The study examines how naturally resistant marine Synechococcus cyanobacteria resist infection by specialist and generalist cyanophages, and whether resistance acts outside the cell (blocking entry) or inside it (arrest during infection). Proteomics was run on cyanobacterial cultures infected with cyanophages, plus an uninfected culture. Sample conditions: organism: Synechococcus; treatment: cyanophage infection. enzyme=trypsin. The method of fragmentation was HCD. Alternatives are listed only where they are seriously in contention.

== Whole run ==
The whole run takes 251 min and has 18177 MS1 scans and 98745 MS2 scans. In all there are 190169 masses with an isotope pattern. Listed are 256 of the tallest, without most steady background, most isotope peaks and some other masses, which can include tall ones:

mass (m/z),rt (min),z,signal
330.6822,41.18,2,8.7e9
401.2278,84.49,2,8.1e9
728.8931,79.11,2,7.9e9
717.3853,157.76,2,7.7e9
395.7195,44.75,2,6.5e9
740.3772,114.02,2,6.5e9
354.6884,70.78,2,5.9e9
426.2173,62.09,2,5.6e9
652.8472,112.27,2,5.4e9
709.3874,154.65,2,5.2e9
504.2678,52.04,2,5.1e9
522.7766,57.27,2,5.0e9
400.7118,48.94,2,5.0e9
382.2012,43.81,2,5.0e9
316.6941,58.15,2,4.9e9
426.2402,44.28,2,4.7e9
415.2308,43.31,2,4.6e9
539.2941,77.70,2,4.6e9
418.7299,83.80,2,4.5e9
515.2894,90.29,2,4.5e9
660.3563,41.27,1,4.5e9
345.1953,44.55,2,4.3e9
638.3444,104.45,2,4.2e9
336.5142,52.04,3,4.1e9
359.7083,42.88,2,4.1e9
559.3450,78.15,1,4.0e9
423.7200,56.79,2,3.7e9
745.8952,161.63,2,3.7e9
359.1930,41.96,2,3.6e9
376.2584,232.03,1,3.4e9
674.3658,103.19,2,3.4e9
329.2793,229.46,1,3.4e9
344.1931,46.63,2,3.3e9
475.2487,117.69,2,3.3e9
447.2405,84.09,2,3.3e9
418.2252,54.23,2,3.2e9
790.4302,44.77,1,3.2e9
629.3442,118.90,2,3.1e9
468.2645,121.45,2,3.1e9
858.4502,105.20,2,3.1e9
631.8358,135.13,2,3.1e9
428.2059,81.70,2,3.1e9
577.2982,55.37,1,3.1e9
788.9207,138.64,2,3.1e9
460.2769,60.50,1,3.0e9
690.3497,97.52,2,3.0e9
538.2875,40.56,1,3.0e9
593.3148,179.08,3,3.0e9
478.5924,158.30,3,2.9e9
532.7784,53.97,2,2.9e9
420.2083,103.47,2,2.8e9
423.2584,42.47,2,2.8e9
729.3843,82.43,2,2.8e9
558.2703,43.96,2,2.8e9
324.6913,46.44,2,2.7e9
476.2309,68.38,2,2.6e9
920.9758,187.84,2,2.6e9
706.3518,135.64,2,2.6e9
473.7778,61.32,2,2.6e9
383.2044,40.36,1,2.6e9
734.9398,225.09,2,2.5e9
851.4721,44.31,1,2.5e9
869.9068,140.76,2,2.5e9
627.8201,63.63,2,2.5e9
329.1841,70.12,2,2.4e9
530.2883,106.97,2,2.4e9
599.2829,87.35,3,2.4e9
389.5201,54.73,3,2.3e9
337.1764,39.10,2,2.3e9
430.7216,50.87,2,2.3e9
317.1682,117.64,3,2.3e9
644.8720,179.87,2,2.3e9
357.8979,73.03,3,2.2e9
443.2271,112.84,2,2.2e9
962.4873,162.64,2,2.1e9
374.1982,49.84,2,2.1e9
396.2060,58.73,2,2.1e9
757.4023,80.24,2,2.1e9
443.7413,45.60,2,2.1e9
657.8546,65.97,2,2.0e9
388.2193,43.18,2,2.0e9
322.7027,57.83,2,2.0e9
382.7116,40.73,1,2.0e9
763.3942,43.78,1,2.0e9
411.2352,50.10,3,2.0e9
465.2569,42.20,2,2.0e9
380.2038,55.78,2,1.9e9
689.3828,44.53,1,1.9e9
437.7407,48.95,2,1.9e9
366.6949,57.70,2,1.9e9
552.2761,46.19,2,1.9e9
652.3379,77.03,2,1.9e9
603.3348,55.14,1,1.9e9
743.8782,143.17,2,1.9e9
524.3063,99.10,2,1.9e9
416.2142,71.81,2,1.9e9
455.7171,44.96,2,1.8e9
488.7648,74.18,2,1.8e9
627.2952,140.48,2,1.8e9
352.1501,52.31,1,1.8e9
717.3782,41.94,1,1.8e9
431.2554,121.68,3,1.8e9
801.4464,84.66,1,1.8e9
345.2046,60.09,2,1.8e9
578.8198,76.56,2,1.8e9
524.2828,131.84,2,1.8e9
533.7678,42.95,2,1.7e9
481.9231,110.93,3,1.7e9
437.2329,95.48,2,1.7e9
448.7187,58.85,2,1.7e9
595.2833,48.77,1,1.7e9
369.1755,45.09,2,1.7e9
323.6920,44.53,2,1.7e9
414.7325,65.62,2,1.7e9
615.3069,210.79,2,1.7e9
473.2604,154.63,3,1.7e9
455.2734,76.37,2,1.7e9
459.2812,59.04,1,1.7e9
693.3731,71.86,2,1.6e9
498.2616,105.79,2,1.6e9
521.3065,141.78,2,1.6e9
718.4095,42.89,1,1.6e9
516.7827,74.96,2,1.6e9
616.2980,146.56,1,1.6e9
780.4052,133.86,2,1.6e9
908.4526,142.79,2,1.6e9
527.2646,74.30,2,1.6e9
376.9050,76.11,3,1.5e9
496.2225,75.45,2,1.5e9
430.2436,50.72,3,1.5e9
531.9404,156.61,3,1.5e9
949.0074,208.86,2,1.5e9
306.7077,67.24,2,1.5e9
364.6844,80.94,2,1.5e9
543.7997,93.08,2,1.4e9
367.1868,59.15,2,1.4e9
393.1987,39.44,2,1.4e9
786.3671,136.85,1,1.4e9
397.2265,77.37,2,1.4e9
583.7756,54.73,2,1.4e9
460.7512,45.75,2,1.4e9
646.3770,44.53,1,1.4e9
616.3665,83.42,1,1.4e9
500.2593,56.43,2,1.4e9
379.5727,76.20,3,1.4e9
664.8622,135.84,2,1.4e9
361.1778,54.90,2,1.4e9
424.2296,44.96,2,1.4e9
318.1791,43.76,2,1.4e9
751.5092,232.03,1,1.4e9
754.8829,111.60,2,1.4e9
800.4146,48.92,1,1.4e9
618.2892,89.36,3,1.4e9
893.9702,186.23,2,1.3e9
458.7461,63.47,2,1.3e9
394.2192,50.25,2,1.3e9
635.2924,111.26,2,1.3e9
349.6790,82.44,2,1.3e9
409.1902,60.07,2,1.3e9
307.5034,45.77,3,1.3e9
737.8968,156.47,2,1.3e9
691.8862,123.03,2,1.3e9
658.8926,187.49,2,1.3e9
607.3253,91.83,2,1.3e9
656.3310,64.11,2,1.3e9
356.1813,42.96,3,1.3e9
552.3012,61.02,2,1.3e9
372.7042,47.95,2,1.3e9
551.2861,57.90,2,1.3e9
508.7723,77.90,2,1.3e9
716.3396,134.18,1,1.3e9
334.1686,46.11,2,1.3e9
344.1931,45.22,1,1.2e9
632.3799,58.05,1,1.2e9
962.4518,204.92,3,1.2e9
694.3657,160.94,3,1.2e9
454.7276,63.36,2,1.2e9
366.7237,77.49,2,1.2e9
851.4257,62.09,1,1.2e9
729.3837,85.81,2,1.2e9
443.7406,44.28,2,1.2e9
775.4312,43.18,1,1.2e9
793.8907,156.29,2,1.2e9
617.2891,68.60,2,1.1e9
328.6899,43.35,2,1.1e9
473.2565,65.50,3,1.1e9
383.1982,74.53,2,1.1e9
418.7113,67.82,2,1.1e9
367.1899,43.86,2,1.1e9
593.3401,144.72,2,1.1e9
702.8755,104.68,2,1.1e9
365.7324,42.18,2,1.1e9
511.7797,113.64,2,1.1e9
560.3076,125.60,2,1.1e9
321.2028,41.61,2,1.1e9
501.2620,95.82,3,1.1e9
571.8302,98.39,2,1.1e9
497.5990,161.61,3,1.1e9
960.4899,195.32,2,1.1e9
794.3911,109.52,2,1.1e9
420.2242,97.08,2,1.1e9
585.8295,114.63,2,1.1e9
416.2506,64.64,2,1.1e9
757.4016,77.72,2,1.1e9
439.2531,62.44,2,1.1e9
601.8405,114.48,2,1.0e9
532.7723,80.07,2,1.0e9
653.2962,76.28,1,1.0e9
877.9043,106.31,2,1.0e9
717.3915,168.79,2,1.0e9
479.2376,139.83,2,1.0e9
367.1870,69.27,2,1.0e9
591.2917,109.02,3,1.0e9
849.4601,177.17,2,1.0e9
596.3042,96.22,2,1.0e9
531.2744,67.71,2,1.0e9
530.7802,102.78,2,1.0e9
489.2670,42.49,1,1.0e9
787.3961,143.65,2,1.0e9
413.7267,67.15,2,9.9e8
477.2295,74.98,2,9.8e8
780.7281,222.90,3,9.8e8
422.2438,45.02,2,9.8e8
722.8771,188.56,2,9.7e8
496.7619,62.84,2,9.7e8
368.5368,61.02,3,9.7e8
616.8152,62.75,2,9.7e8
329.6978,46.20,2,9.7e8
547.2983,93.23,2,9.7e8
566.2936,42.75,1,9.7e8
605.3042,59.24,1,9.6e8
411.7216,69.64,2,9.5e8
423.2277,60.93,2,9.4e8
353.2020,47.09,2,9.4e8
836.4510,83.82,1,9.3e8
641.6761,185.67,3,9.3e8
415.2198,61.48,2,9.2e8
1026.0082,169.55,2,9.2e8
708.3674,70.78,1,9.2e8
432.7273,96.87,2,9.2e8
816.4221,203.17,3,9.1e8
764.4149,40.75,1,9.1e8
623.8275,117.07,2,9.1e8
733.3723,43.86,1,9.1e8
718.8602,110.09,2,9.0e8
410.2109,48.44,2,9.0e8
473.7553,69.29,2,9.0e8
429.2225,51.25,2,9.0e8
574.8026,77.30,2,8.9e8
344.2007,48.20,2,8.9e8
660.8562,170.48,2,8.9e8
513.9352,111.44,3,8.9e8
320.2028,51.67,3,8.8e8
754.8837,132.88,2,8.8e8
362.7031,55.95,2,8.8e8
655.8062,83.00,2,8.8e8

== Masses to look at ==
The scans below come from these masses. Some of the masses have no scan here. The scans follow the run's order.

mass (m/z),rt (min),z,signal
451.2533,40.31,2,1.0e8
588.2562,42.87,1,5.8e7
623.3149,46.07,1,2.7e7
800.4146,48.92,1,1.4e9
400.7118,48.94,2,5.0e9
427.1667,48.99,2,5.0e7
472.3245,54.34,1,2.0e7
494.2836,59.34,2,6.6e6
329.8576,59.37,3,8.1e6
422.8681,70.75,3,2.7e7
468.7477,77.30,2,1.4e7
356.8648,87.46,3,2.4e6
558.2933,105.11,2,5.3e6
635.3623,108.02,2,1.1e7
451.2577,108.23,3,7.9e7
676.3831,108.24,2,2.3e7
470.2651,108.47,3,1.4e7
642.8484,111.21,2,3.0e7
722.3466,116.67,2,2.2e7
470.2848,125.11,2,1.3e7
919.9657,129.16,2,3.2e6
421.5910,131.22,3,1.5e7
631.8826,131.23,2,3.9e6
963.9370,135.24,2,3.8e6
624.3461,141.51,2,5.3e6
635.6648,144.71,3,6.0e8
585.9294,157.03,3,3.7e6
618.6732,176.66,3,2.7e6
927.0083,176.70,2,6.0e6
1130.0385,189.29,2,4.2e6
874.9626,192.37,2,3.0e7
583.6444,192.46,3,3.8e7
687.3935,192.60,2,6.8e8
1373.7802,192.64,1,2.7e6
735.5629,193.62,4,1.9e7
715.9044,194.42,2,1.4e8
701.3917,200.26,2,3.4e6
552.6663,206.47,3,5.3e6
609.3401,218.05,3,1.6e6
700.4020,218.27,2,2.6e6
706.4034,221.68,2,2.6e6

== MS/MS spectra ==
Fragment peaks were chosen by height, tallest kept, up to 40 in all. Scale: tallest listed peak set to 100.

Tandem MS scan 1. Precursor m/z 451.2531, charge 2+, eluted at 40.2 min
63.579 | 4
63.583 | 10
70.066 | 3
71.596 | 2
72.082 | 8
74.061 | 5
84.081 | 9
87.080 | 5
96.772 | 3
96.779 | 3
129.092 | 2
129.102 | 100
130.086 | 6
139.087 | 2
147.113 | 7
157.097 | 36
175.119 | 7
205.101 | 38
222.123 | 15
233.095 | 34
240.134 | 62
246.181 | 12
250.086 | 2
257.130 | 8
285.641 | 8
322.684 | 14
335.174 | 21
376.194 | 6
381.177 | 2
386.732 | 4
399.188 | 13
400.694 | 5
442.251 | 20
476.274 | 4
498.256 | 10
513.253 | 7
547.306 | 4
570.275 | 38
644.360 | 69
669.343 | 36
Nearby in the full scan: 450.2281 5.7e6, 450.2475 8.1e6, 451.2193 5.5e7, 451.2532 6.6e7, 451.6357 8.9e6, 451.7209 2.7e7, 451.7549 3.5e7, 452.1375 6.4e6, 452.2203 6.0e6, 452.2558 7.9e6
ID: EKPATEVK, probability 99%
What each peak is: {"imm. P": 70.066, "imm. V": 72.082, "imm. T": 74.061, "imm. K-NH3": 84.081, "y1-H2O+": 129.102, "y1-NH3+": 130.086, "y1+": 147.113, "b2-H2O+": 240.134, "y2+": 246.181, "y6++": 322.684, "y7++": 386.732, "internal PATE": 399.188, "p-H2O++": 442.251, "y4+": 476.274, "internal PATEV": 498.256, "y5+": 547.306, "y6+": 644.360}

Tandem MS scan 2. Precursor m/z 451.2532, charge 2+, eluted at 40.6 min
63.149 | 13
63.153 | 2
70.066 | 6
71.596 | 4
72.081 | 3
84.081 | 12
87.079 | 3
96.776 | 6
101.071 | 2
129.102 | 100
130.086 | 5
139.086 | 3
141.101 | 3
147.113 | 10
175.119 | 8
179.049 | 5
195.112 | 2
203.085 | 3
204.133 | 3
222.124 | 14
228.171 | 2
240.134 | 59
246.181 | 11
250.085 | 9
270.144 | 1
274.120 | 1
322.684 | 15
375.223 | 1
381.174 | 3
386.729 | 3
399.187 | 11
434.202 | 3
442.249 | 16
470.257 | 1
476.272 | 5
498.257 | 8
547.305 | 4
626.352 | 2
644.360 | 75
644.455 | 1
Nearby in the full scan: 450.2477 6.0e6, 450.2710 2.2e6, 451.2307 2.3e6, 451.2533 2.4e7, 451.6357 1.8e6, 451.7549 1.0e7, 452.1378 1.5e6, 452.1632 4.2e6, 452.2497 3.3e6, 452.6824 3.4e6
Same precursor as scan 1 and at about the same time. The peaks in common include scan 1's y1+, y2+, y4+, y5+, y6+, y6++ and y7++.
ID: EKPATEVK, probability 99%
What each peak is: {"imm. P": 70.066, "imm. V": 72.081, "imm. K-NH3": 84.081, "y1-H2O+": 129.102, "y1-NH3+": 130.086, "y1+": 147.113, "y2-H2O+": 228.171, "b2-H2O+": 240.134, "y2+": 246.181, "internal PAT": 270.144, "y6++": 322.684, "y3+": 375.223, "y7++": 386.729, "internal PATE": 399.187, "p-H2O++": 442.249, "y4+": 476.272, "internal PATEV": 498.257, "y5+": 547.305, "y6-H2O+": 626.352, "y6+": 644.360}

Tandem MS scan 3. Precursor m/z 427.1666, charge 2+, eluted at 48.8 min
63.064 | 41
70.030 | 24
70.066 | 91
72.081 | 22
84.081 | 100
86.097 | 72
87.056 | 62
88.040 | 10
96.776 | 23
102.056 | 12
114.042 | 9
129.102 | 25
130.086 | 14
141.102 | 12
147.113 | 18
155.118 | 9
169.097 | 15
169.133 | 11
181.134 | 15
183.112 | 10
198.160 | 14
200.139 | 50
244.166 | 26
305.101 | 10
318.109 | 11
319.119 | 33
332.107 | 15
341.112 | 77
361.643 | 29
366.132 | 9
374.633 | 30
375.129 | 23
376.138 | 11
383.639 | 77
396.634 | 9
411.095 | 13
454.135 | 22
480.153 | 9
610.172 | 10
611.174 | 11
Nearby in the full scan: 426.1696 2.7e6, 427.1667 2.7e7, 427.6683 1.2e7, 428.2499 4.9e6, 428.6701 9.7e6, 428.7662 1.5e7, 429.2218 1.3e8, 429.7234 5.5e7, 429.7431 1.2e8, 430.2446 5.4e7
ID: none found

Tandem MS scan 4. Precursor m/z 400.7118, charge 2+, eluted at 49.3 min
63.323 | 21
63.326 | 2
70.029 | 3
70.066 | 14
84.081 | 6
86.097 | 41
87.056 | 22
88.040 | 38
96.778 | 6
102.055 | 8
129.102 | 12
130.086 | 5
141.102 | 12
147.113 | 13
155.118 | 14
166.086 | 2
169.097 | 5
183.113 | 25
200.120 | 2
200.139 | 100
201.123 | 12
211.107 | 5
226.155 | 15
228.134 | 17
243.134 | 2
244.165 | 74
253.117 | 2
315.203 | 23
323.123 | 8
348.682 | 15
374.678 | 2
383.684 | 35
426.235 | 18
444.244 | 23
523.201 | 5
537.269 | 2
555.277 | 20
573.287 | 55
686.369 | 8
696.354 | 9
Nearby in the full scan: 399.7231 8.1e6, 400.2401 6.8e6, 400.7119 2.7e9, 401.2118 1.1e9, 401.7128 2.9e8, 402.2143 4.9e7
ID: NLEEAPK, probability 99%
What each peak is: {"imm. P": 70.066, "imm. K-NH3": 84.081, "imm. L/I": 86.097, "a1+": 87.056, "imm. E": 102.055, "y1-H2O+": 129.102, "y1-NH3+": 130.086, "internal AP-CO": 141.102, "y1+": 147.113, "internal AP": 169.097, "a2+": 200.139, "b2-NH3+": 211.107, "y2-H2O+": 226.155, "b2+": 228.134, "internal LE": 243.134, "y2+": 244.165, "y3+": 315.203, "y4-H2O+": 426.235, "y4+": 444.244, "y5-H2O+": 555.277, "y5+": 573.287, "y6+": 686.369}

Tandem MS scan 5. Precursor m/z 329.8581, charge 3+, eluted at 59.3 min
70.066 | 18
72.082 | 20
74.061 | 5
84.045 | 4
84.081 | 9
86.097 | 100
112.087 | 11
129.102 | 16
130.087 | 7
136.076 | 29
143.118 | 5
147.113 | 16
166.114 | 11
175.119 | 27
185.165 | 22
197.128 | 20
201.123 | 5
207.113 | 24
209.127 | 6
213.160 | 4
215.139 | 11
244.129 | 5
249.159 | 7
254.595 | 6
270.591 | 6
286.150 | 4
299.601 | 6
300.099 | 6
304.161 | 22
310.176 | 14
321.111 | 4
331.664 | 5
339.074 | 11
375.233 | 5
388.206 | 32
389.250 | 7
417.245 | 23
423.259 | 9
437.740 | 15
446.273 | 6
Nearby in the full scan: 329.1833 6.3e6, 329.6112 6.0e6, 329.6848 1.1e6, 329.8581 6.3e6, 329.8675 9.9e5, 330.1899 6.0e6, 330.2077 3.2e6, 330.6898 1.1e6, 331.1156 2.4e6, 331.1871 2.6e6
ID: LVLSEDRR, probability 98%
What each peak is: {"imm. V": 72.082, "imm. E-H2O": 84.045, "imm. L/I": 86.097, "imm. R-NH3": 112.087, "y2++": 166.114, "y1+": 175.119, "a2+": 185.165, "internal LS": 201.123, "b2+": 213.160, "y5++": 331.664, "y6++": 388.206, "y7++": 437.740}

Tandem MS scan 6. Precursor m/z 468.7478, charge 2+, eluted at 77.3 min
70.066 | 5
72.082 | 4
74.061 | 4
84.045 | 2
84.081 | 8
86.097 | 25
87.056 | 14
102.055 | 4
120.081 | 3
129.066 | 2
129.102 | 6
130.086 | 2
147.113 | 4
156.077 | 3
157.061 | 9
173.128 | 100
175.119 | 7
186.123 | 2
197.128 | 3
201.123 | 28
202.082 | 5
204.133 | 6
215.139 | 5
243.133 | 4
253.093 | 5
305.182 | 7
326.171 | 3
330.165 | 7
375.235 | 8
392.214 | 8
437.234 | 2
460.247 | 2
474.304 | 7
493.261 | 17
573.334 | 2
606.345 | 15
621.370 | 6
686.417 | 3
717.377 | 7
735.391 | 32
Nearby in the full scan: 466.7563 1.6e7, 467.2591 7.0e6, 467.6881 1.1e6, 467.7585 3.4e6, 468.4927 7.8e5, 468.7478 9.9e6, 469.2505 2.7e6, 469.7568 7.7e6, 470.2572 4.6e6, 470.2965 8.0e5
ID: [Carbamidomethyl]-GSNFVTVR, probability 35%
What each peak is: {"imm. V": 72.082, "imm. T": 74.061, "a1+": 87.056, "imm. F": 120.081, "y1+": 175.119, "b2+": 202.082, "y3+": 375.235, "y4+": 474.304, "y5+": 621.370}

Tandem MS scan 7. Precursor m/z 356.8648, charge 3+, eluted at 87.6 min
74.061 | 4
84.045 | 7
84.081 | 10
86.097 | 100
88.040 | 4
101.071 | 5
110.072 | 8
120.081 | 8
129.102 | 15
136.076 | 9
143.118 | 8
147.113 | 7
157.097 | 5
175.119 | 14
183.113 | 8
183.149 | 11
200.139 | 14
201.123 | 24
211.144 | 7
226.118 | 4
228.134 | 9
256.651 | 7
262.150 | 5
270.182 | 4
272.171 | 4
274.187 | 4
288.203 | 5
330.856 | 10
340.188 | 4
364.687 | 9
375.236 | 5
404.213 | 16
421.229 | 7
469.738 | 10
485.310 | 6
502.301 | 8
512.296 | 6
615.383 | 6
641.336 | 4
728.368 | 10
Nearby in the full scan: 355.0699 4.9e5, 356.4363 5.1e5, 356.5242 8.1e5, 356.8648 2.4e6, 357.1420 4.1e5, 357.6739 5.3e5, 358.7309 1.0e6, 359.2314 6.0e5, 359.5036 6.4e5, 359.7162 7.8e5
ID: LNLSEHLSR, probability 99%
What each peak is: {"imm. E-H2O": 84.045, "imm. L/I": 86.097, "imm. H": 110.072, "y1+": 175.119, "internal LS-H2O": 183.113, "a2+": 200.139, "internal LS": 201.123, "b2+": 228.134, "y4++": 256.651, "y2+": 262.150, "y6++": 364.687, "y3+": 375.236, "y7++": 421.229, "y8-NH3++": 469.738, "y4+": 512.296, "y5+": 641.336, "y6+": 728.368}

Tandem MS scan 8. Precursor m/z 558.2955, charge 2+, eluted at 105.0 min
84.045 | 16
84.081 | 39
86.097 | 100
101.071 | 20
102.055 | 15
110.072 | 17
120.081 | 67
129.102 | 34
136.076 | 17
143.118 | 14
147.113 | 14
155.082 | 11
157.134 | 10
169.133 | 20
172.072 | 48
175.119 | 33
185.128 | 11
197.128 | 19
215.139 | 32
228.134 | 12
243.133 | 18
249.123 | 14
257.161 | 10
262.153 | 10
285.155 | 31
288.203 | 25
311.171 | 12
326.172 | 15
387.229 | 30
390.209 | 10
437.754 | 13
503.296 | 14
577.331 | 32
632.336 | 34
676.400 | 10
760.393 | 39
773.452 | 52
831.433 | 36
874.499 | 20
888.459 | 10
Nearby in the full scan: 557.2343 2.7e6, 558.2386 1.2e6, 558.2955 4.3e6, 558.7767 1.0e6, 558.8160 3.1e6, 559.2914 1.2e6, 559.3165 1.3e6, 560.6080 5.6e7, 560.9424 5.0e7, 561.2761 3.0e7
ID: GNLAQELQSR, probability 99%
What each peak is: {"imm. E-H2O": 84.045, "imm. L/I": 86.097, "imm. Q": 101.071, "imm. E": 102.055, "b2+": 172.072, "y1+": 175.119, "a3+": 257.161, "y2+": 262.153, "b3+": 285.155, "y3+": 390.209, "y4+": 503.296, "y5+": 632.336, "y6+": 760.393, "y7+": 831.433}

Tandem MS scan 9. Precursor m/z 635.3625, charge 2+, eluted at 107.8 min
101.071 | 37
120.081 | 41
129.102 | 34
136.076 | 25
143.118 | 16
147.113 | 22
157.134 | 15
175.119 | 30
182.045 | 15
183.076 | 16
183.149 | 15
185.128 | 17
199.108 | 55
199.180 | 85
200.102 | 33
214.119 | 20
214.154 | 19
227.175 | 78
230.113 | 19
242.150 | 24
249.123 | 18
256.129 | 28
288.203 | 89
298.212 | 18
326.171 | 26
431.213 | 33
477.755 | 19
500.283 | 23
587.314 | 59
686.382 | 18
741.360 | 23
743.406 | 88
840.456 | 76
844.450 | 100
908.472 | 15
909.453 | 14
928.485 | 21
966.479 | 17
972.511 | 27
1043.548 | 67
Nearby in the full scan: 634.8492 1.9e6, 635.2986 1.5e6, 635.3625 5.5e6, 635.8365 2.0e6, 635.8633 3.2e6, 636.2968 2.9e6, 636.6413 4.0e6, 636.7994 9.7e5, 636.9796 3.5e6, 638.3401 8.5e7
ID: ILAQTGVSPDIR, probability 99%
What each peak is: {"imm. Q": 101.071, "internal LA-CO": 157.134, "y1+": 175.119, "internal LA": 185.128, "a2+": 199.180, "internal AQ": 200.102, "b2+": 227.175, "internal QT": 230.113, "y2+": 288.203, "b3+": 298.212, "internal PDI": 326.171, "y9-H2O++": 477.755, "y4+": 500.283, "y5+": 587.314, "y6+": 686.382, "y7+": 743.406, "y8+": 844.450, "y9+": 972.511, "y10+": 1043.548}

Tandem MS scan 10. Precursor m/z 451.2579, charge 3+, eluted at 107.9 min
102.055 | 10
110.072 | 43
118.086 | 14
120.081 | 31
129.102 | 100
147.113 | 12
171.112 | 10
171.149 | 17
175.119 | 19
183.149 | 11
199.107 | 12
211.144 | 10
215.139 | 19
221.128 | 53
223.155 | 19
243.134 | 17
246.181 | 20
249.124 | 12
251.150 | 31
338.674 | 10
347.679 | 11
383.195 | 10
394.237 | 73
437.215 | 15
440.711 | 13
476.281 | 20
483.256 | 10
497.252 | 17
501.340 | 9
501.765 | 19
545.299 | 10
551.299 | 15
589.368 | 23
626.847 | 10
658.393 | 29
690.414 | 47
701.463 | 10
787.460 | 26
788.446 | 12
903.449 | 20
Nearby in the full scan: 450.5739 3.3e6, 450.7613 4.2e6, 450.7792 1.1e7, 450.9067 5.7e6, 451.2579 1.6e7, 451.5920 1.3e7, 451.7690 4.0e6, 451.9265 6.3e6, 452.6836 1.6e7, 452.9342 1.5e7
ID: HLADKEADILKV, probability 99%
What each peak is: {"imm. E": 102.055, "imm. H": 110.072, "y1+": 118.086, "a2+": 223.155, "y2+": 246.181, "b2+": 251.150, "b6-H2O++": 338.674, "b6++": 347.679, "b7++": 383.195, "y7++": 394.237, "b4+": 437.215, "b8++": 440.711, "b9++": 497.252, "y7+": 787.460}

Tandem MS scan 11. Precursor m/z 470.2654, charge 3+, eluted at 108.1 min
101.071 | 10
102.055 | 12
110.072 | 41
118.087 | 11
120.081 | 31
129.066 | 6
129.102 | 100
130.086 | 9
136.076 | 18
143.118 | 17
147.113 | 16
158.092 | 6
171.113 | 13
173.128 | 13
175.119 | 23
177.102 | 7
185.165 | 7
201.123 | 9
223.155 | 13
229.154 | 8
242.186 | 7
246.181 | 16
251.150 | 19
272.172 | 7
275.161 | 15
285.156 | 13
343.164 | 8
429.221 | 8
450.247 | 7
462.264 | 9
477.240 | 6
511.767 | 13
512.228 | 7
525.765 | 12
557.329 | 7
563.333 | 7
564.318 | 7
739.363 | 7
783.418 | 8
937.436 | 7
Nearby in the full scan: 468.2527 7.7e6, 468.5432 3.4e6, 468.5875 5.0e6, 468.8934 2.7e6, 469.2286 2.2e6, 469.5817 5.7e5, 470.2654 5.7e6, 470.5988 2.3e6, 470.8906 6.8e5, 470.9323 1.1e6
ID: HLADK[Carbamidomethyl]EADILKV, probability 10% / HLADKEAD[Carbamidomethyl]ILKV, probability 10% / HLADKE[Carbamidomethyl]ADILKV, probability 10% / HLAD[Carbamidomethyl]KEADILKV, probability 5%
What each peak is for the leading candidate: {"imm. E": 102.055, "imm. H": 110.072, "y1+": 118.087, "a2+": 223.155, "y2-NH3+": 229.154, "y2+": 246.181, "b2+": 251.150, "b9++": 525.765, "b8+": 937.436}

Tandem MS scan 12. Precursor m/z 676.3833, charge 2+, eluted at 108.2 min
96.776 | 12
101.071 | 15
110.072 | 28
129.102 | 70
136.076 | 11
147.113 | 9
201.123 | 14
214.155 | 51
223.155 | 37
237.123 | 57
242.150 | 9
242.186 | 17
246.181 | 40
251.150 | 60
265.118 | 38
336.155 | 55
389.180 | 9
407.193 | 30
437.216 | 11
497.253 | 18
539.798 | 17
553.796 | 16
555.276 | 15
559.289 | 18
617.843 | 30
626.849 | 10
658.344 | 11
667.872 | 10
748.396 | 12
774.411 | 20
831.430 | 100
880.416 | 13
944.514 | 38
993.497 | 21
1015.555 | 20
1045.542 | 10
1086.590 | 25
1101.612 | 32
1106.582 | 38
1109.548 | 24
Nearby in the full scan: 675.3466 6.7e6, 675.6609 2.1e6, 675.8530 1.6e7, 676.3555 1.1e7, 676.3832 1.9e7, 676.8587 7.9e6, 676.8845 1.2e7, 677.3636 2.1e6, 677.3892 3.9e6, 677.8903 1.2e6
The same neutral mass as scan 10, in a different charge state and at about the same time. Recurring here: scan 10's b2+, b4+, b9++ and y2+.
ID: HLADKEADILKV, probability 99%
What each peak is: {"imm. H": 110.072, "a2+": 223.155, "y2+": 246.181, "b2+": 251.150, "b4+": 437.216, "b9++": 497.253, "b10++": 553.796, "b11++": 617.843, "p-NH3++": 667.872, "b8+": 880.416, "b9+": 993.497, "y10+": 1101.612, "b10+": 1106.582}

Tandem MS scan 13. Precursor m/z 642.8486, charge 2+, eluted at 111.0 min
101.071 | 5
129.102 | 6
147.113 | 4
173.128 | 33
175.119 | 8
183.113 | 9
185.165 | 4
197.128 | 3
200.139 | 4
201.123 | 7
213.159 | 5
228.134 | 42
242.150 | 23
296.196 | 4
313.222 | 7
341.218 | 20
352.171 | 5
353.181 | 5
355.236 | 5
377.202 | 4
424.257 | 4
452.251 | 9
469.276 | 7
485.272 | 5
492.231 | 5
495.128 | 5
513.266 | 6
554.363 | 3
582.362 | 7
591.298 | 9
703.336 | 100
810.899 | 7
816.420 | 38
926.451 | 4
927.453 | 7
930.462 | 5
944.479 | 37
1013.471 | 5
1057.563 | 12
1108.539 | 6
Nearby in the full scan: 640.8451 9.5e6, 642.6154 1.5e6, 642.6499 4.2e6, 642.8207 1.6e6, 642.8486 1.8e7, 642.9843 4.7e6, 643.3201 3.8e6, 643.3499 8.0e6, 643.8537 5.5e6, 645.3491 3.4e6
ID: GAVLQLPQSSER, probability 90%
What each peak is: {"a2+": 101.071, "y1+": 175.119, "internal VL-CO": 185.165, "a3+": 200.139, "internal VL": 213.159, "b3+": 228.134, "internal LQ": 242.150, "a4+": 313.222, "b4+": 341.218, "y6++": 352.171, "internal LQL": 355.236, "b5-NH3+": 452.251, "b5+": 469.276, "a6+": 554.363, "b6+": 582.362, "y6+": 703.336, "y7+": 816.420, "y8-NH3+": 927.453, "y8+": 944.479, "y9+": 1057.563}

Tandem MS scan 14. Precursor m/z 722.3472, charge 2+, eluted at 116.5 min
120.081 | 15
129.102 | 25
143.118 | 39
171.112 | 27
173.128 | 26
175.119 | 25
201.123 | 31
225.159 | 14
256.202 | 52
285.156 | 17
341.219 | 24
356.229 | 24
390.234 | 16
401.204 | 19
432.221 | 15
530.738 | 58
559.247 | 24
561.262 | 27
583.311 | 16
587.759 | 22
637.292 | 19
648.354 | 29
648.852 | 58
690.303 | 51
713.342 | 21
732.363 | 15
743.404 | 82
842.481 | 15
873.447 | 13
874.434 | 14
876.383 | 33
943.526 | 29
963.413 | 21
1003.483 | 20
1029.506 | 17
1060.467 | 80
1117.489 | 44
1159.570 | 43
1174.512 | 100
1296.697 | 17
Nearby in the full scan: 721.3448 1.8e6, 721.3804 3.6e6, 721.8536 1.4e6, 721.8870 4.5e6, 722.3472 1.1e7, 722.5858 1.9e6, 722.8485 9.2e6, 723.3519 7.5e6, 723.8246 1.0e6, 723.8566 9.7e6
ID: LGVGGPSWEEQER, probability 99%
What each peak is: {"a2+": 143.118, "b2+": 171.112, "y1+": 175.119, "y3+": 432.221, "y8++": 530.738, "y9++": 559.247, "y4+": 561.262, "y10++": 587.759, "y11++": 637.292, "y5+": 690.303, "p-H2O++": 713.342, "y6+": 876.383, "y7+": 963.413, "y8+": 1060.467, "y9+": 1117.489, "y10+": 1174.512}

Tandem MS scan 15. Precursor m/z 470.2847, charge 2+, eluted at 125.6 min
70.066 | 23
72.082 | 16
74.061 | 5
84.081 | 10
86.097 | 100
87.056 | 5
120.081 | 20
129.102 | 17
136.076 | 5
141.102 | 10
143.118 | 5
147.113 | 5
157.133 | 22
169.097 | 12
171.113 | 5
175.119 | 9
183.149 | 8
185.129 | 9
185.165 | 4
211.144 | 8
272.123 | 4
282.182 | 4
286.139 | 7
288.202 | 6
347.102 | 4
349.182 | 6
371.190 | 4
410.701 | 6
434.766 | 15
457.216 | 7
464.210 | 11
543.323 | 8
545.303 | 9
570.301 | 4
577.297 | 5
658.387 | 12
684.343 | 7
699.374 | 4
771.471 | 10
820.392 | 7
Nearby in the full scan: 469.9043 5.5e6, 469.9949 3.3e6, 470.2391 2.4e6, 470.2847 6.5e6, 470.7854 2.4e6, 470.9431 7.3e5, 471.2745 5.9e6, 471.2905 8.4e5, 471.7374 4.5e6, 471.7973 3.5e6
ID: APLLQELR, probability 99%
What each peak is: {"imm. P": 70.066, "imm. L/I": 86.097, "a2+": 141.102, "b2+": 169.097, "y1+": 175.119, "internal PL-CO": 183.149, "internal PL": 211.144, "b3+": 282.182, "y2+": 288.202, "internal LQE": 371.190, "y7++": 434.766, "y4+": 545.303, "y5+": 658.387, "y6+": 771.471}

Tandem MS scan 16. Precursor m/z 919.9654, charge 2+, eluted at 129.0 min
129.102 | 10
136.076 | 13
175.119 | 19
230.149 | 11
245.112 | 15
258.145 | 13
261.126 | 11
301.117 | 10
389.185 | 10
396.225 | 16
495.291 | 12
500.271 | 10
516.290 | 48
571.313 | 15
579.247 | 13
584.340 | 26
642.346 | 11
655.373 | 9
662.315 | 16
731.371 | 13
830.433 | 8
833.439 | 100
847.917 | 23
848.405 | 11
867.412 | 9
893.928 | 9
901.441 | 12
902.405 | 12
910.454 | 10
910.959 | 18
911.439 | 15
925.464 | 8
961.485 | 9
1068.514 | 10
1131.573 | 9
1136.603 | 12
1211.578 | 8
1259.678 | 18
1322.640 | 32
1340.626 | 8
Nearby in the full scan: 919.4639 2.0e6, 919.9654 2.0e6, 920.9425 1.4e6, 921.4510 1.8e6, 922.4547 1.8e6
ID: GDSYRPVIFTADAAQAR with an M+1 precursor, probability 80%
What each peak is: {"imm. Y": 136.076, "y1+": 175.119, "y5+": 516.290, "b5+": 579.247, "y15++": 833.439, "p-H2O++": 910.454, "p-NH3++": 910.959, "y12+": 1259.678, "b12+": 1322.640}

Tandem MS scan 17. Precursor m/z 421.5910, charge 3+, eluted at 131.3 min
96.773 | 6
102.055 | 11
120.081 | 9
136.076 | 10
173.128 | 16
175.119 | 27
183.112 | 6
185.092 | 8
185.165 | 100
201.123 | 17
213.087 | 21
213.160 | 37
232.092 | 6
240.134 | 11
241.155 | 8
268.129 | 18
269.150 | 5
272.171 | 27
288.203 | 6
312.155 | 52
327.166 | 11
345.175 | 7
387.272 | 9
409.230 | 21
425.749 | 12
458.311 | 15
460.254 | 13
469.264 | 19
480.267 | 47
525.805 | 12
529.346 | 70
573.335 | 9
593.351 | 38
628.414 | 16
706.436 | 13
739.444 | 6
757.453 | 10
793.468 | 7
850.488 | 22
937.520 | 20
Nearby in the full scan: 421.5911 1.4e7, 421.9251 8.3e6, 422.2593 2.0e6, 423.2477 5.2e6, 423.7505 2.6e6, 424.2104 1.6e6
ID: LVLSGSLLAHPR, probability 99%
What each peak is: {"internal LS-CO": 173.128, "y1+": 175.119, "internal LS-H2O": 183.112, "a2+": 185.165, "internal LS": 201.123, "b2+": 213.160, "internal SGS": 232.092, "y2+": 272.171, "internal LSGS": 345.175, "y3+": 409.230, "y8++": 425.749, "y9-H2O++": 460.254, "y9++": 469.264, "y4+": 480.267, "y10++": 525.805, "y5+": 593.351, "y6+": 706.436, "y7+": 793.468, "y8+": 850.488, "y9+": 937.520}

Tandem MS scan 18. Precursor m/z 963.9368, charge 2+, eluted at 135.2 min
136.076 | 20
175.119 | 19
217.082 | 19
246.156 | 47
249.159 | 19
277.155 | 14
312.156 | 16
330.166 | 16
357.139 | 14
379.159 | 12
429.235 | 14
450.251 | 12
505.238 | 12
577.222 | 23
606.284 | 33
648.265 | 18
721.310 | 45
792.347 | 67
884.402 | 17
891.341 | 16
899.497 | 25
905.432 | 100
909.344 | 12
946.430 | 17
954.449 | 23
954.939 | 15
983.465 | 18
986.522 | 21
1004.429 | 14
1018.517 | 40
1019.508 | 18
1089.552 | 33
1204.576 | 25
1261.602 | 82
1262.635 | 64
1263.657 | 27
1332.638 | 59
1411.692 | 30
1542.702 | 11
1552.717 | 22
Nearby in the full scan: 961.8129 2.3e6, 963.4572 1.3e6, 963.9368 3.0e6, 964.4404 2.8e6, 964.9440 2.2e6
ID: no confident match

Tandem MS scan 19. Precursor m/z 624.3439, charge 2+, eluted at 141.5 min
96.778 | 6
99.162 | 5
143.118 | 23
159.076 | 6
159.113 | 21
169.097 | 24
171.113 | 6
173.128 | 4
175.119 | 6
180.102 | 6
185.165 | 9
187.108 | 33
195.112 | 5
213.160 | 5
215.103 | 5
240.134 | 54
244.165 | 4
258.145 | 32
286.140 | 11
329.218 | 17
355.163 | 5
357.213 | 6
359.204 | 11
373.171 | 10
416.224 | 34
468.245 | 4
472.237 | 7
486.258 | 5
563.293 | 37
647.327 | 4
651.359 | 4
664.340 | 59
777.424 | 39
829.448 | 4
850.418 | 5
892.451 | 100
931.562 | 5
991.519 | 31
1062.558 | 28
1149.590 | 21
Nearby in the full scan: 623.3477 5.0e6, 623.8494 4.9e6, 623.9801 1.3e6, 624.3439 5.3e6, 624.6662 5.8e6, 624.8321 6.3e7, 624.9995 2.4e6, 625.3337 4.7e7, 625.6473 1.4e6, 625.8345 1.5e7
ID: TVVADPKDPFR with an M+3 precursor, probability 30%
What each peak is: {"a2+": 173.128, "y1+": 175.119, "b5-H2O+": 468.245, "b5+": 486.258}

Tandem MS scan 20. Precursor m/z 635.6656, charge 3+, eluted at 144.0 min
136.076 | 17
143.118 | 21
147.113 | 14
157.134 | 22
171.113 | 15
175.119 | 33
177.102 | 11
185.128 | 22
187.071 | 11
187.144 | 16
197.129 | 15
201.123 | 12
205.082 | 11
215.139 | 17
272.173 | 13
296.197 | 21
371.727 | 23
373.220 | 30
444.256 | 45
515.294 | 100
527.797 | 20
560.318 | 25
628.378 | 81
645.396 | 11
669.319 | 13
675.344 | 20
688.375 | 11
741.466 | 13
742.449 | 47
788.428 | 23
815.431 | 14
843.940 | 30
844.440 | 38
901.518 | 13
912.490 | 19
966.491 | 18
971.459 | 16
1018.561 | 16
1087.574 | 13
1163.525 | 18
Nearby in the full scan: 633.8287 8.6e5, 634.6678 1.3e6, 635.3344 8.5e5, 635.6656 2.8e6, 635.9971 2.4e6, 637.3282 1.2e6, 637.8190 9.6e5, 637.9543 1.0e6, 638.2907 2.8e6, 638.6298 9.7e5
ID: LTVVNTGSDM[Oxidation]ELLAAPTR with an M+1 precursor, probability 90%
What each peak is: {"internal LA-CO": 157.134, "y1+": 175.119, "internal LA": 185.128, "a2+": 187.144, "b2-H2O+": 197.129, "internal TV": 201.123, "b2+": 215.139, "b3-H2O+": 296.197, "y3+": 373.220, "y4+": 444.256, "y5+": 515.294, "y7+": 741.466, "b11+": 1163.525}

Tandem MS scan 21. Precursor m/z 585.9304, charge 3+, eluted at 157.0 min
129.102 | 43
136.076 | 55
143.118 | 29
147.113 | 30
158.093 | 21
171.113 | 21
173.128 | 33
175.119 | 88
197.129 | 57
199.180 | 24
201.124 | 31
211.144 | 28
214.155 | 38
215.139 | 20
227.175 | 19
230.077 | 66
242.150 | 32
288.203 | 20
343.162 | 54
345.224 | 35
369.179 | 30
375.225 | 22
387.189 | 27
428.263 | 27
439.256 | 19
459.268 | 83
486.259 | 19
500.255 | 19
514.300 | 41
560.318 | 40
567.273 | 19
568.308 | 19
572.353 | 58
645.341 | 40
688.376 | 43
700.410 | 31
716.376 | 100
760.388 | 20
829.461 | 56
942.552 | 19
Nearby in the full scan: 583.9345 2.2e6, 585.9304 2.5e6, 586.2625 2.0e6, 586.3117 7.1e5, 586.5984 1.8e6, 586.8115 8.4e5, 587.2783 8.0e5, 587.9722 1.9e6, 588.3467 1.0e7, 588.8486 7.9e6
ID: unassigned

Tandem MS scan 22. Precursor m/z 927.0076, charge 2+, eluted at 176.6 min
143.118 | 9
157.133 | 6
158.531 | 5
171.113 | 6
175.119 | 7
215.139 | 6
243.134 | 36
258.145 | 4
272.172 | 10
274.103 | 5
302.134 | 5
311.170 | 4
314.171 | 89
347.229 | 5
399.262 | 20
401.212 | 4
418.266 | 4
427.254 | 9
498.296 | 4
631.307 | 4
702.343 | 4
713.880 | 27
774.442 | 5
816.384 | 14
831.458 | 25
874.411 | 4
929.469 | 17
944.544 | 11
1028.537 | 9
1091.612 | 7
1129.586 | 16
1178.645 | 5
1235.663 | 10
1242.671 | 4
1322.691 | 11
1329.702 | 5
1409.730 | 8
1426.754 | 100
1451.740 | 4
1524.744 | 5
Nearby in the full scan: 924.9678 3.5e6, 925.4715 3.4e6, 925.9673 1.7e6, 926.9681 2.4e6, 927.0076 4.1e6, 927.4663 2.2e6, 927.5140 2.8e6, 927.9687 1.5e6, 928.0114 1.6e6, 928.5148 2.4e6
ID: LEAIPSLTVINATEEPR, probability 99%
What each peak is: {"y1+": 175.119, "a2+": 215.139, "b2+": 243.134, "y2+": 272.172, "internal ATE": 302.134, "b3+": 314.171, "a4+": 399.262, "y3+": 401.212, "b4+": 427.254, "y5+": 631.307, "y6+": 702.343, "y13++": 713.880, "y7+": 816.384, "y8+": 929.469, "y9+": 1028.537, "y10+": 1129.586, "y11+": 1242.671, "y12+": 1329.702, "y13-NH3+": 1409.730, "y13+": 1426.754}

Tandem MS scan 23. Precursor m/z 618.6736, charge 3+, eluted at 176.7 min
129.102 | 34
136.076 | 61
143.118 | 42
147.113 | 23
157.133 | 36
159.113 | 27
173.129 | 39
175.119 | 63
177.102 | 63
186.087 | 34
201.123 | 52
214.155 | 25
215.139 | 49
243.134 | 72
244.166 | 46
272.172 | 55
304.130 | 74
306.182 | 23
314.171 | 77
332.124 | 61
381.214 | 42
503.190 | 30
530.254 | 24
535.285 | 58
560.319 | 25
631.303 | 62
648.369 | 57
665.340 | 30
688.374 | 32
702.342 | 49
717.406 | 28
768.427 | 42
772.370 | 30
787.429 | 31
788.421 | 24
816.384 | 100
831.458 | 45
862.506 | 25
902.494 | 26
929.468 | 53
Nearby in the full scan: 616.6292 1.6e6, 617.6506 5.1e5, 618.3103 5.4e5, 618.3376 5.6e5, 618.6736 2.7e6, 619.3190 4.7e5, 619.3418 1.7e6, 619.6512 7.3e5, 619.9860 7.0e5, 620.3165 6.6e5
ID: LEAIPSLTVINATEEPR with an M+1 precursor, probability 99%
What each peak is: {"y1+": 175.119, "a2+": 215.139, "b2+": 243.134, "y2+": 272.172, "b3+": 314.171, "y4+": 530.254, "y5+": 631.303, "y6+": 702.342, "y7+": 816.384, "y8+": 929.468}

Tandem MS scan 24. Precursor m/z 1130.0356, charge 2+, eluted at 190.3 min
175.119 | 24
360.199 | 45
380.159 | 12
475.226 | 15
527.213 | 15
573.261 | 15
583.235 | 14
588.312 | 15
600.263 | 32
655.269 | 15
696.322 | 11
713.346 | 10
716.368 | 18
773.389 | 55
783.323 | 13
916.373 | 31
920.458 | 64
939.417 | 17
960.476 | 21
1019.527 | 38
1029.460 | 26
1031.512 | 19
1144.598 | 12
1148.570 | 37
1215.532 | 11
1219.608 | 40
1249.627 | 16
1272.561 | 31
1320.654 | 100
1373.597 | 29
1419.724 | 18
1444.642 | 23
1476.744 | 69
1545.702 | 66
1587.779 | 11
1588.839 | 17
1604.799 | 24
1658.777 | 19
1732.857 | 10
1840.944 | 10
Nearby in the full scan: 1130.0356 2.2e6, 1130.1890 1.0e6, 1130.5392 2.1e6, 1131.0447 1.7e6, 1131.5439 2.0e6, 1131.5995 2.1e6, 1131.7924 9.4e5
ID: YSFEQQGVTAEVFGGALDGQR, probability 99%
What each peak is: {"y1+": 175.119, "y3+": 360.199, "b3-H2O+": 380.159, "y4+": 475.226, "b4+": 527.213, "y5+": 588.312, "b5+": 655.269, "y7+": 716.368, "y8+": 773.389, "y9+": 920.458, "b8+": 939.417, "y10+": 1019.527, "y11+": 1148.570, "y12+": 1219.608, "y13+": 1320.654, "y14+": 1419.724, "y15+": 1476.744, "y16-NH3+": 1587.779, "y16+": 1604.799, "y17+": 1732.857}

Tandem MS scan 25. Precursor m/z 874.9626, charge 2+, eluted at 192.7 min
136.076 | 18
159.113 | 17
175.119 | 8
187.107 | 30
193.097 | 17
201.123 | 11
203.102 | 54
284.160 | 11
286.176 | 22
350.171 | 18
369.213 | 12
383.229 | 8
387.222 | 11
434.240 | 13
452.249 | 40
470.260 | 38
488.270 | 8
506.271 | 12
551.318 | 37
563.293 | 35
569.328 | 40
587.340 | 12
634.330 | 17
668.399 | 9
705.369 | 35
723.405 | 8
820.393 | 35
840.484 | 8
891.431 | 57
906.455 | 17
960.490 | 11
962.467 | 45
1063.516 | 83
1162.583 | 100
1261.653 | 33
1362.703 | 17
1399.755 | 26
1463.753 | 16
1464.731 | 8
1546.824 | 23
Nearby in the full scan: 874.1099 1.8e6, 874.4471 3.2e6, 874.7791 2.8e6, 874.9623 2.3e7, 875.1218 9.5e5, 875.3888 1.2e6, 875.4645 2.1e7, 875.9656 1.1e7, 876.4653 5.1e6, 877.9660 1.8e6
ID: SVVTTVVTAADAAGRFPS, probability 99%
What each peak is: {"a2+": 159.113, "b2+": 187.107, "internal VT": 201.123, "y2+": 203.102, "b3+": 286.176, "y3+": 350.171, "b4-H2O+": 369.213, "b4+": 387.222, "b5-H2O+": 470.260, "b5+": 488.270, "y4+": 506.271, "y5+": 563.293, "b6-H2O+": 569.328, "b6+": 587.340, "y6+": 634.330, "b7-H2O+": 668.399, "y7+": 705.369, "y8+": 820.393, "b9-H2O+": 840.484, "y9+": 891.431, "y10+": 962.467, "y11+": 1063.516, "y12+": 1162.583, "y13+": 1261.653, "y14+": 1362.703, "b15+": 1399.755, "y15+": 1463.753, "b16+": 1546.824}

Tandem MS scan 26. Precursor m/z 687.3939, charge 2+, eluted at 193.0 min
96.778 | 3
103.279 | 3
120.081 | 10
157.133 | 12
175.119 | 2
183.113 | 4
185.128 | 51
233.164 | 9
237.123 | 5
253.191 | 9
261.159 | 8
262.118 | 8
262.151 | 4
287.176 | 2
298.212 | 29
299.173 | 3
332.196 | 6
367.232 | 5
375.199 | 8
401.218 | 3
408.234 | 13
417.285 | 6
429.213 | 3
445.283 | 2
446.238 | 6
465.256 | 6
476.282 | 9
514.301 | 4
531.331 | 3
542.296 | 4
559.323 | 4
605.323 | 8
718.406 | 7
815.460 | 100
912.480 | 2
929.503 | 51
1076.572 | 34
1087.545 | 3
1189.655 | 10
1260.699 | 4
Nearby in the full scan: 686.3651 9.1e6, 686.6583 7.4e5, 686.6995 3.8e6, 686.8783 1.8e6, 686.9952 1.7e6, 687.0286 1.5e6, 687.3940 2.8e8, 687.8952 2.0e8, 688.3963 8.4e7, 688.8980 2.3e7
ID: IALFNPIETISR, probability 99%
What each peak is: {"imm. F": 120.081, "a2+": 157.133, "y1+": 175.119, "b2+": 185.128, "internal LF-CO": 233.164, "internal LF": 261.159, "internal FN": 262.118, "y2+": 262.151, "b3+": 298.212, "internal ALF": 332.196, "y7++": 408.234, "a4+": 417.285, "b4+": 445.283, "internal ALFN": 446.238, "y8++": 465.256, "y4+": 476.282, "a5+": 531.331, "b5-NH3+": 542.296, "b5+": 559.323, "y5+": 605.323, "y6+": 718.406, "y7+": 815.460, "y8-NH3+": 912.480, "y8+": 929.503, "y9+": 1076.572, "y10+": 1189.655, "y11+": 1260.699}

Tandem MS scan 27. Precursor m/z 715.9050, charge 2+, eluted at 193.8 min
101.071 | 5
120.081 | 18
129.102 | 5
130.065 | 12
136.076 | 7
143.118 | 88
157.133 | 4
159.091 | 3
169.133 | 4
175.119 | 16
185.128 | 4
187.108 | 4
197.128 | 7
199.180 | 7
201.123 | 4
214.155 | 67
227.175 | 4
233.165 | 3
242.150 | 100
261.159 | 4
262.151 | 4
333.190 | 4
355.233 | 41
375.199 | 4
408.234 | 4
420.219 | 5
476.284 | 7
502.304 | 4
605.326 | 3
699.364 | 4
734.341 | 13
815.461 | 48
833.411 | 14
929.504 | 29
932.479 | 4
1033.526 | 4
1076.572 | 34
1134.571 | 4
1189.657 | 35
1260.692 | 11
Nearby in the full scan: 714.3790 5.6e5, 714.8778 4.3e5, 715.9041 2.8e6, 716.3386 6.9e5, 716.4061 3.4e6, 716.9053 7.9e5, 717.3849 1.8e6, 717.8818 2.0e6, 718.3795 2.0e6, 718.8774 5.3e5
Relative to scan 26, the neutral mass is about 57.02 Da heavier. Shared peaks include scan 26's y4+, y5+, y7+, y7++, y8+, y9+, y10+ and y11+. Moved by the same mass: that scan's b2+ to 242.150, b3+ to 355.233, b4+ to 502.304.
ID: [Carbamidomethyl]-IALFNPIETISR, probability 85%
What each peak is: {"imm. F": 120.081, "a1+": 143.118, "internal AL-CO": 157.133, "y1+": 175.119, "internal AL": 185.128, "internal IS": 201.123, "a2+": 214.155, "internal LF-CO": 233.165, "b2+": 242.150, "internal LF": 261.159, "y2+": 262.151, "b3+": 355.233, "y7++": 408.234, "y4+": 476.284, "b4+": 502.304, "y5+": 605.326, "y7+": 815.461, "y8+": 929.504, "y9+": 1076.572, "y10+": 1189.657, "y11+": 1260.692}

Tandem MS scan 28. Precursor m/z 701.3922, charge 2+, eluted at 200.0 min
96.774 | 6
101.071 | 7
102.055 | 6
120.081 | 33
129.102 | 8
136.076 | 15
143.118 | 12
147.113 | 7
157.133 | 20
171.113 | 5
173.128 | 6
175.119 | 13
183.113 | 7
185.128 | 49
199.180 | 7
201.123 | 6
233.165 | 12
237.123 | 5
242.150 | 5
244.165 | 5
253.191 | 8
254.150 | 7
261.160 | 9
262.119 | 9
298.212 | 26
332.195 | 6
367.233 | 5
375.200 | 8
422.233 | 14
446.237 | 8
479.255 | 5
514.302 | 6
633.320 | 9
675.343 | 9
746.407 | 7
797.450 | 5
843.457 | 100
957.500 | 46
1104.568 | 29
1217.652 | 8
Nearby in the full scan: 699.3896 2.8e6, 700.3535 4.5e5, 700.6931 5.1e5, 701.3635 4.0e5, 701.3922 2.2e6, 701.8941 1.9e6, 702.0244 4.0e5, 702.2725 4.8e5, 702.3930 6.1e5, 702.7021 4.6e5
Relative to scan 26, the neutral mass is about 28.00 Da heavier. The peaks in common include scan 26's b2+, b3+ and y1+. Shifted by that mass, divided by the ion's charge: scan 26's y5+ to 633.320, y6+ to 746.407, y7+ to 843.457, y7++ to 422.233, y8+ to 957.500.
ID: IALFNPIETIS[Formyl]R, probability 55% / IALFNPIET[Formyl]ISR, probability 30%
What each peak is for the leading candidate: {"imm. E": 102.055, "imm. F": 120.081, "a2+": 157.133, "y1+": 175.119, "b2+": 185.128, "internal LF-CO": 233.165, "internal LF": 261.160, "internal FN": 262.119, "b3+": 298.212, "internal ALF": 332.195, "internal LFN": 375.200, "y7++": 422.233, "internal ALFN": 446.237, "y8++": 479.255, "y5+": 633.320, "y6+": 746.407, "y7+": 843.457, "y8+": 957.500, "y9+": 1104.568, "y10+": 1217.652}

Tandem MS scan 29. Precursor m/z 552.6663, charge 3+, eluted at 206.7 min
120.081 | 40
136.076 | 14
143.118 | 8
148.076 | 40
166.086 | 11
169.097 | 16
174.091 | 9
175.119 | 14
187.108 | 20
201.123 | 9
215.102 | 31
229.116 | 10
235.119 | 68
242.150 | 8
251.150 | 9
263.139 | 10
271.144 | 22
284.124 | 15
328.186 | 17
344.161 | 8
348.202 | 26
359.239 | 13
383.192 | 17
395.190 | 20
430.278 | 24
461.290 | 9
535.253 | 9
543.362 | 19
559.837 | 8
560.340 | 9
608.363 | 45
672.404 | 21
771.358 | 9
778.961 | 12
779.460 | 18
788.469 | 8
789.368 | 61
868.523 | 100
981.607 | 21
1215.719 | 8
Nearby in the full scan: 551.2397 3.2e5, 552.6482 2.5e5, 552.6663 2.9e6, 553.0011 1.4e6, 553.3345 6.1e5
ID: VDLLPHLPVELAAIR, probability 99%
What each peak is: {"y1+": 175.119, "a2+": 187.108, "internal DL-CO": 201.123, "b2+": 215.102, "internal DL": 229.116, "internal PH": 235.119, "internal HL": 251.150, "b3+": 328.186, "internal LPH": 348.202, "y3+": 359.239, "y4+": 430.278, "internal LLPH": 461.290, "y5+": 543.362, "y10++": 559.837, "y10++ 13C": 560.340, "y11++": 608.363, "y6+": 672.404, "y14++": 778.961, "y14++ 13C": 779.460, "b7+": 788.469, "y8+": 868.523, "y9+": 981.607, "y11+": 1215.719}

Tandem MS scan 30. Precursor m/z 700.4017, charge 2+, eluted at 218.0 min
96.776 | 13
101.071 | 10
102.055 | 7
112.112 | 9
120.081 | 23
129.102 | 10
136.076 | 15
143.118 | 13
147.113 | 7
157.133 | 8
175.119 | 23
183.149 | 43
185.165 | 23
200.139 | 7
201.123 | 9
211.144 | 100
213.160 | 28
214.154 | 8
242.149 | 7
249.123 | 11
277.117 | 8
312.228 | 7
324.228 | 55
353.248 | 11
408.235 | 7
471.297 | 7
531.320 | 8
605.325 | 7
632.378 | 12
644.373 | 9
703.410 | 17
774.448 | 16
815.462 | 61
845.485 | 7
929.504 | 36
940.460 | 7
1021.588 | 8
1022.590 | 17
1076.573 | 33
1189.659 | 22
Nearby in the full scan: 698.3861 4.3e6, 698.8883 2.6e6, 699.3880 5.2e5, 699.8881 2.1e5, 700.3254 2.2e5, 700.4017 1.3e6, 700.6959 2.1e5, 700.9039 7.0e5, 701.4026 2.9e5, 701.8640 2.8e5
Compared with scan 26, the neutral mass is about 26.02 Da heavier. The peaks in common include that scan's y1+, y5+, y7+, y7++, y8+, y9+ and y10+. Shifted by that mass: scan 26's b2+ to 211.144, b3+ to 324.228, b4+ to 471.297.
ID: [Delta:H(2)C(2)]-IALFNPIETISR, probability 85%
What each peak is: {"imm. E": 102.055, "a1+": 112.112, "imm. F": 120.081, "y1+": 175.119, "a2+": 183.149, "internal IS": 201.123, "b2+": 211.144, "b3+": 324.228, "y7++": 408.235, "b4+": 471.297, "y5+": 605.325, "y7+": 815.462, "y8+": 929.504, "y9+": 1076.573, "y10+": 1189.659}

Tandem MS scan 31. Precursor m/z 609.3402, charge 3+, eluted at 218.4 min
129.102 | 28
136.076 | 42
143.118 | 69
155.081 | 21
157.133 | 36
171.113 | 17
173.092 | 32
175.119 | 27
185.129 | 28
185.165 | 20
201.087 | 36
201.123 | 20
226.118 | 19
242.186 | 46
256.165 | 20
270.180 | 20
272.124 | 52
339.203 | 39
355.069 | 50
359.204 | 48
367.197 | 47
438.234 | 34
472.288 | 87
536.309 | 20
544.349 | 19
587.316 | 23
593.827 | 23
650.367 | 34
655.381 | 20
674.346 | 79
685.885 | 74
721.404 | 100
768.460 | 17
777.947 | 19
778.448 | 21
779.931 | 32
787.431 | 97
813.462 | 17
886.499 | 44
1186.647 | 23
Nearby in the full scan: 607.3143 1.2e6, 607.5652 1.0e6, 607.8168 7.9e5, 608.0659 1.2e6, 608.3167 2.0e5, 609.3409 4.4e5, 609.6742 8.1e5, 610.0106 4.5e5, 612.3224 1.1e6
ID: EAALAAIDK[Carbamidomethyl]VLSDLPSR, probability 80% / EAALAAID[Carbamidomethyl]KVLSDLPSR, probability 5%
What each peak is for the leading candidate: {"internal AL-CO": 157.133, "a2+": 173.092, "y1+": 175.119, "internal AL": 185.129, "b2+": 201.087, "internal LS": 201.123, "internal AAL": 256.165, "b3+": 272.124, "y3+": 359.204, "b4-H2O+": 367.197, "b5-H2O+": 438.234, "y4+": 472.288, "y9++": 536.309, "y5+": 587.316, "y10++": 593.827, "y11++": 650.367, "y6+": 674.346, "y12++": 685.885, "y13++": 721.404, "y14++": 777.947, "y14++ 13C": 778.448, "y7+": 787.431, "y15++": 813.462, "y8+": 886.499, "y10+": 1186.647}

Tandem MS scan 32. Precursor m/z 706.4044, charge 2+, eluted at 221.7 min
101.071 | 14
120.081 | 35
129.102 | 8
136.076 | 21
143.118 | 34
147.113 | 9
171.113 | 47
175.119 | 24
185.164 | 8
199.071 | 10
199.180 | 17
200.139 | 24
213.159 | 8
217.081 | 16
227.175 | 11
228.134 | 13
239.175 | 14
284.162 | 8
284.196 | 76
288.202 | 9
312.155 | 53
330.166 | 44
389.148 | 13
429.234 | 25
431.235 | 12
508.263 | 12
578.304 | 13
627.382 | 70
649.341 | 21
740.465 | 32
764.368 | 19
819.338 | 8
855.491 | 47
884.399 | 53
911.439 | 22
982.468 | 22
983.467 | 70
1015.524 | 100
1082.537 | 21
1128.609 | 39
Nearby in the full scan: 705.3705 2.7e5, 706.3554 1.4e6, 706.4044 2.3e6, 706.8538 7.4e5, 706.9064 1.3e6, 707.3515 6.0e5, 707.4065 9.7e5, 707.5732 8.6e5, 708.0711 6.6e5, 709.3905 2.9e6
ID: GILLC[Carbamidomethyl]DLPEILR, probability 99%
What each peak is: {"a2+": 143.118, "b2+": 171.113, "y1+": 175.119, "internal IL-CO": 199.180, "internal IL": 227.175, "b3+": 284.196, "y2+": 288.202, "internal LC[Carbamidomethyl]D": 389.148, "y8++": 508.263, "y5+": 627.382, "y6+": 740.465, "y7+": 855.491, "y8+": 1015.524, "y9+": 1128.609}

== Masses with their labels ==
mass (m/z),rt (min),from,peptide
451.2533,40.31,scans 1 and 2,EKPATEVK
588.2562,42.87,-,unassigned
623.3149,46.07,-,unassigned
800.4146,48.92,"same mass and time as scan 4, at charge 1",NLEEAPK
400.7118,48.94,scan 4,NLEEAPK
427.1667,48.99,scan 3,unassigned
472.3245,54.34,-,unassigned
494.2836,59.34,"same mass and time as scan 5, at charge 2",LVLSEDRR
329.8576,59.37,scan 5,LVLSEDRR
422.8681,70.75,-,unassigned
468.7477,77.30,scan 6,[Carbamidomethyl]-GSNFVTVR (only a guess)
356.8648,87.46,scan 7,LNLSEHLSR
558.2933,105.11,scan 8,GNLAQELQSR
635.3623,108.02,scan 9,ILAQTGVSPDIR
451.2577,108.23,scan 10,HLADKEADILKV
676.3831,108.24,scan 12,HLADKEADILKV
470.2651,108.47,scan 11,HLADK[Carbamidomethyl]EADILKV (only a guess)
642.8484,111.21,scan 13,GAVLQLPQSSER
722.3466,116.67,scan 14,LGVGGPSWEEQER
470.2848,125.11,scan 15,APLLQELR
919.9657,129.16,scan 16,GDSYRPVIFTADAAQAR with an M+1 precursor (uncertain)
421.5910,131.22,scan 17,LVLSGSLLAHPR
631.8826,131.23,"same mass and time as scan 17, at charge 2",LVLSGSLLAHPR
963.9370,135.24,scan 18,unassigned
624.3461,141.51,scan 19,TVVADPKDPFR with an M+3 precursor (only a guess)
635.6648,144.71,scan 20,LTVVNTGSDM[Oxidation]ELLAAPTR with an M+1 precursor
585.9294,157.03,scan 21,unassigned
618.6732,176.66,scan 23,LEAIPSLTVINATEEPR with an M+1 precursor
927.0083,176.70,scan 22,LEAIPSLTVINATEEPR
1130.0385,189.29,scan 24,YSFEQQGVTAEVFGGALDGQR
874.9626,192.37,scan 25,SVVTTVVTAADAAGRFPS
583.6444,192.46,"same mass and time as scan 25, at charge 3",SVVTTVVTAADAAGRFPS
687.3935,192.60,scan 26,IALFNPIETISR
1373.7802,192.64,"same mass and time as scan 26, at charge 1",IALFNPIETISR
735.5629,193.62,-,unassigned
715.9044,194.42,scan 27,[Carbamidomethyl]-IALFNPIETISR
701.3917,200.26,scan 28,IALFNPIETIS[Formyl]R (site uncertain)
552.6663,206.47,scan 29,VDLLPHLPVELAAIR
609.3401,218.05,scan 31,EAALAAIDK[Carbamidomethyl]VLSDLPSR (site uncertain)
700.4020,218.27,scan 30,[Delta:H(2)C(2)]-IALFNPIETISR
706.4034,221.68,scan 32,GILLC[Carbamidomethyl]DLPEILR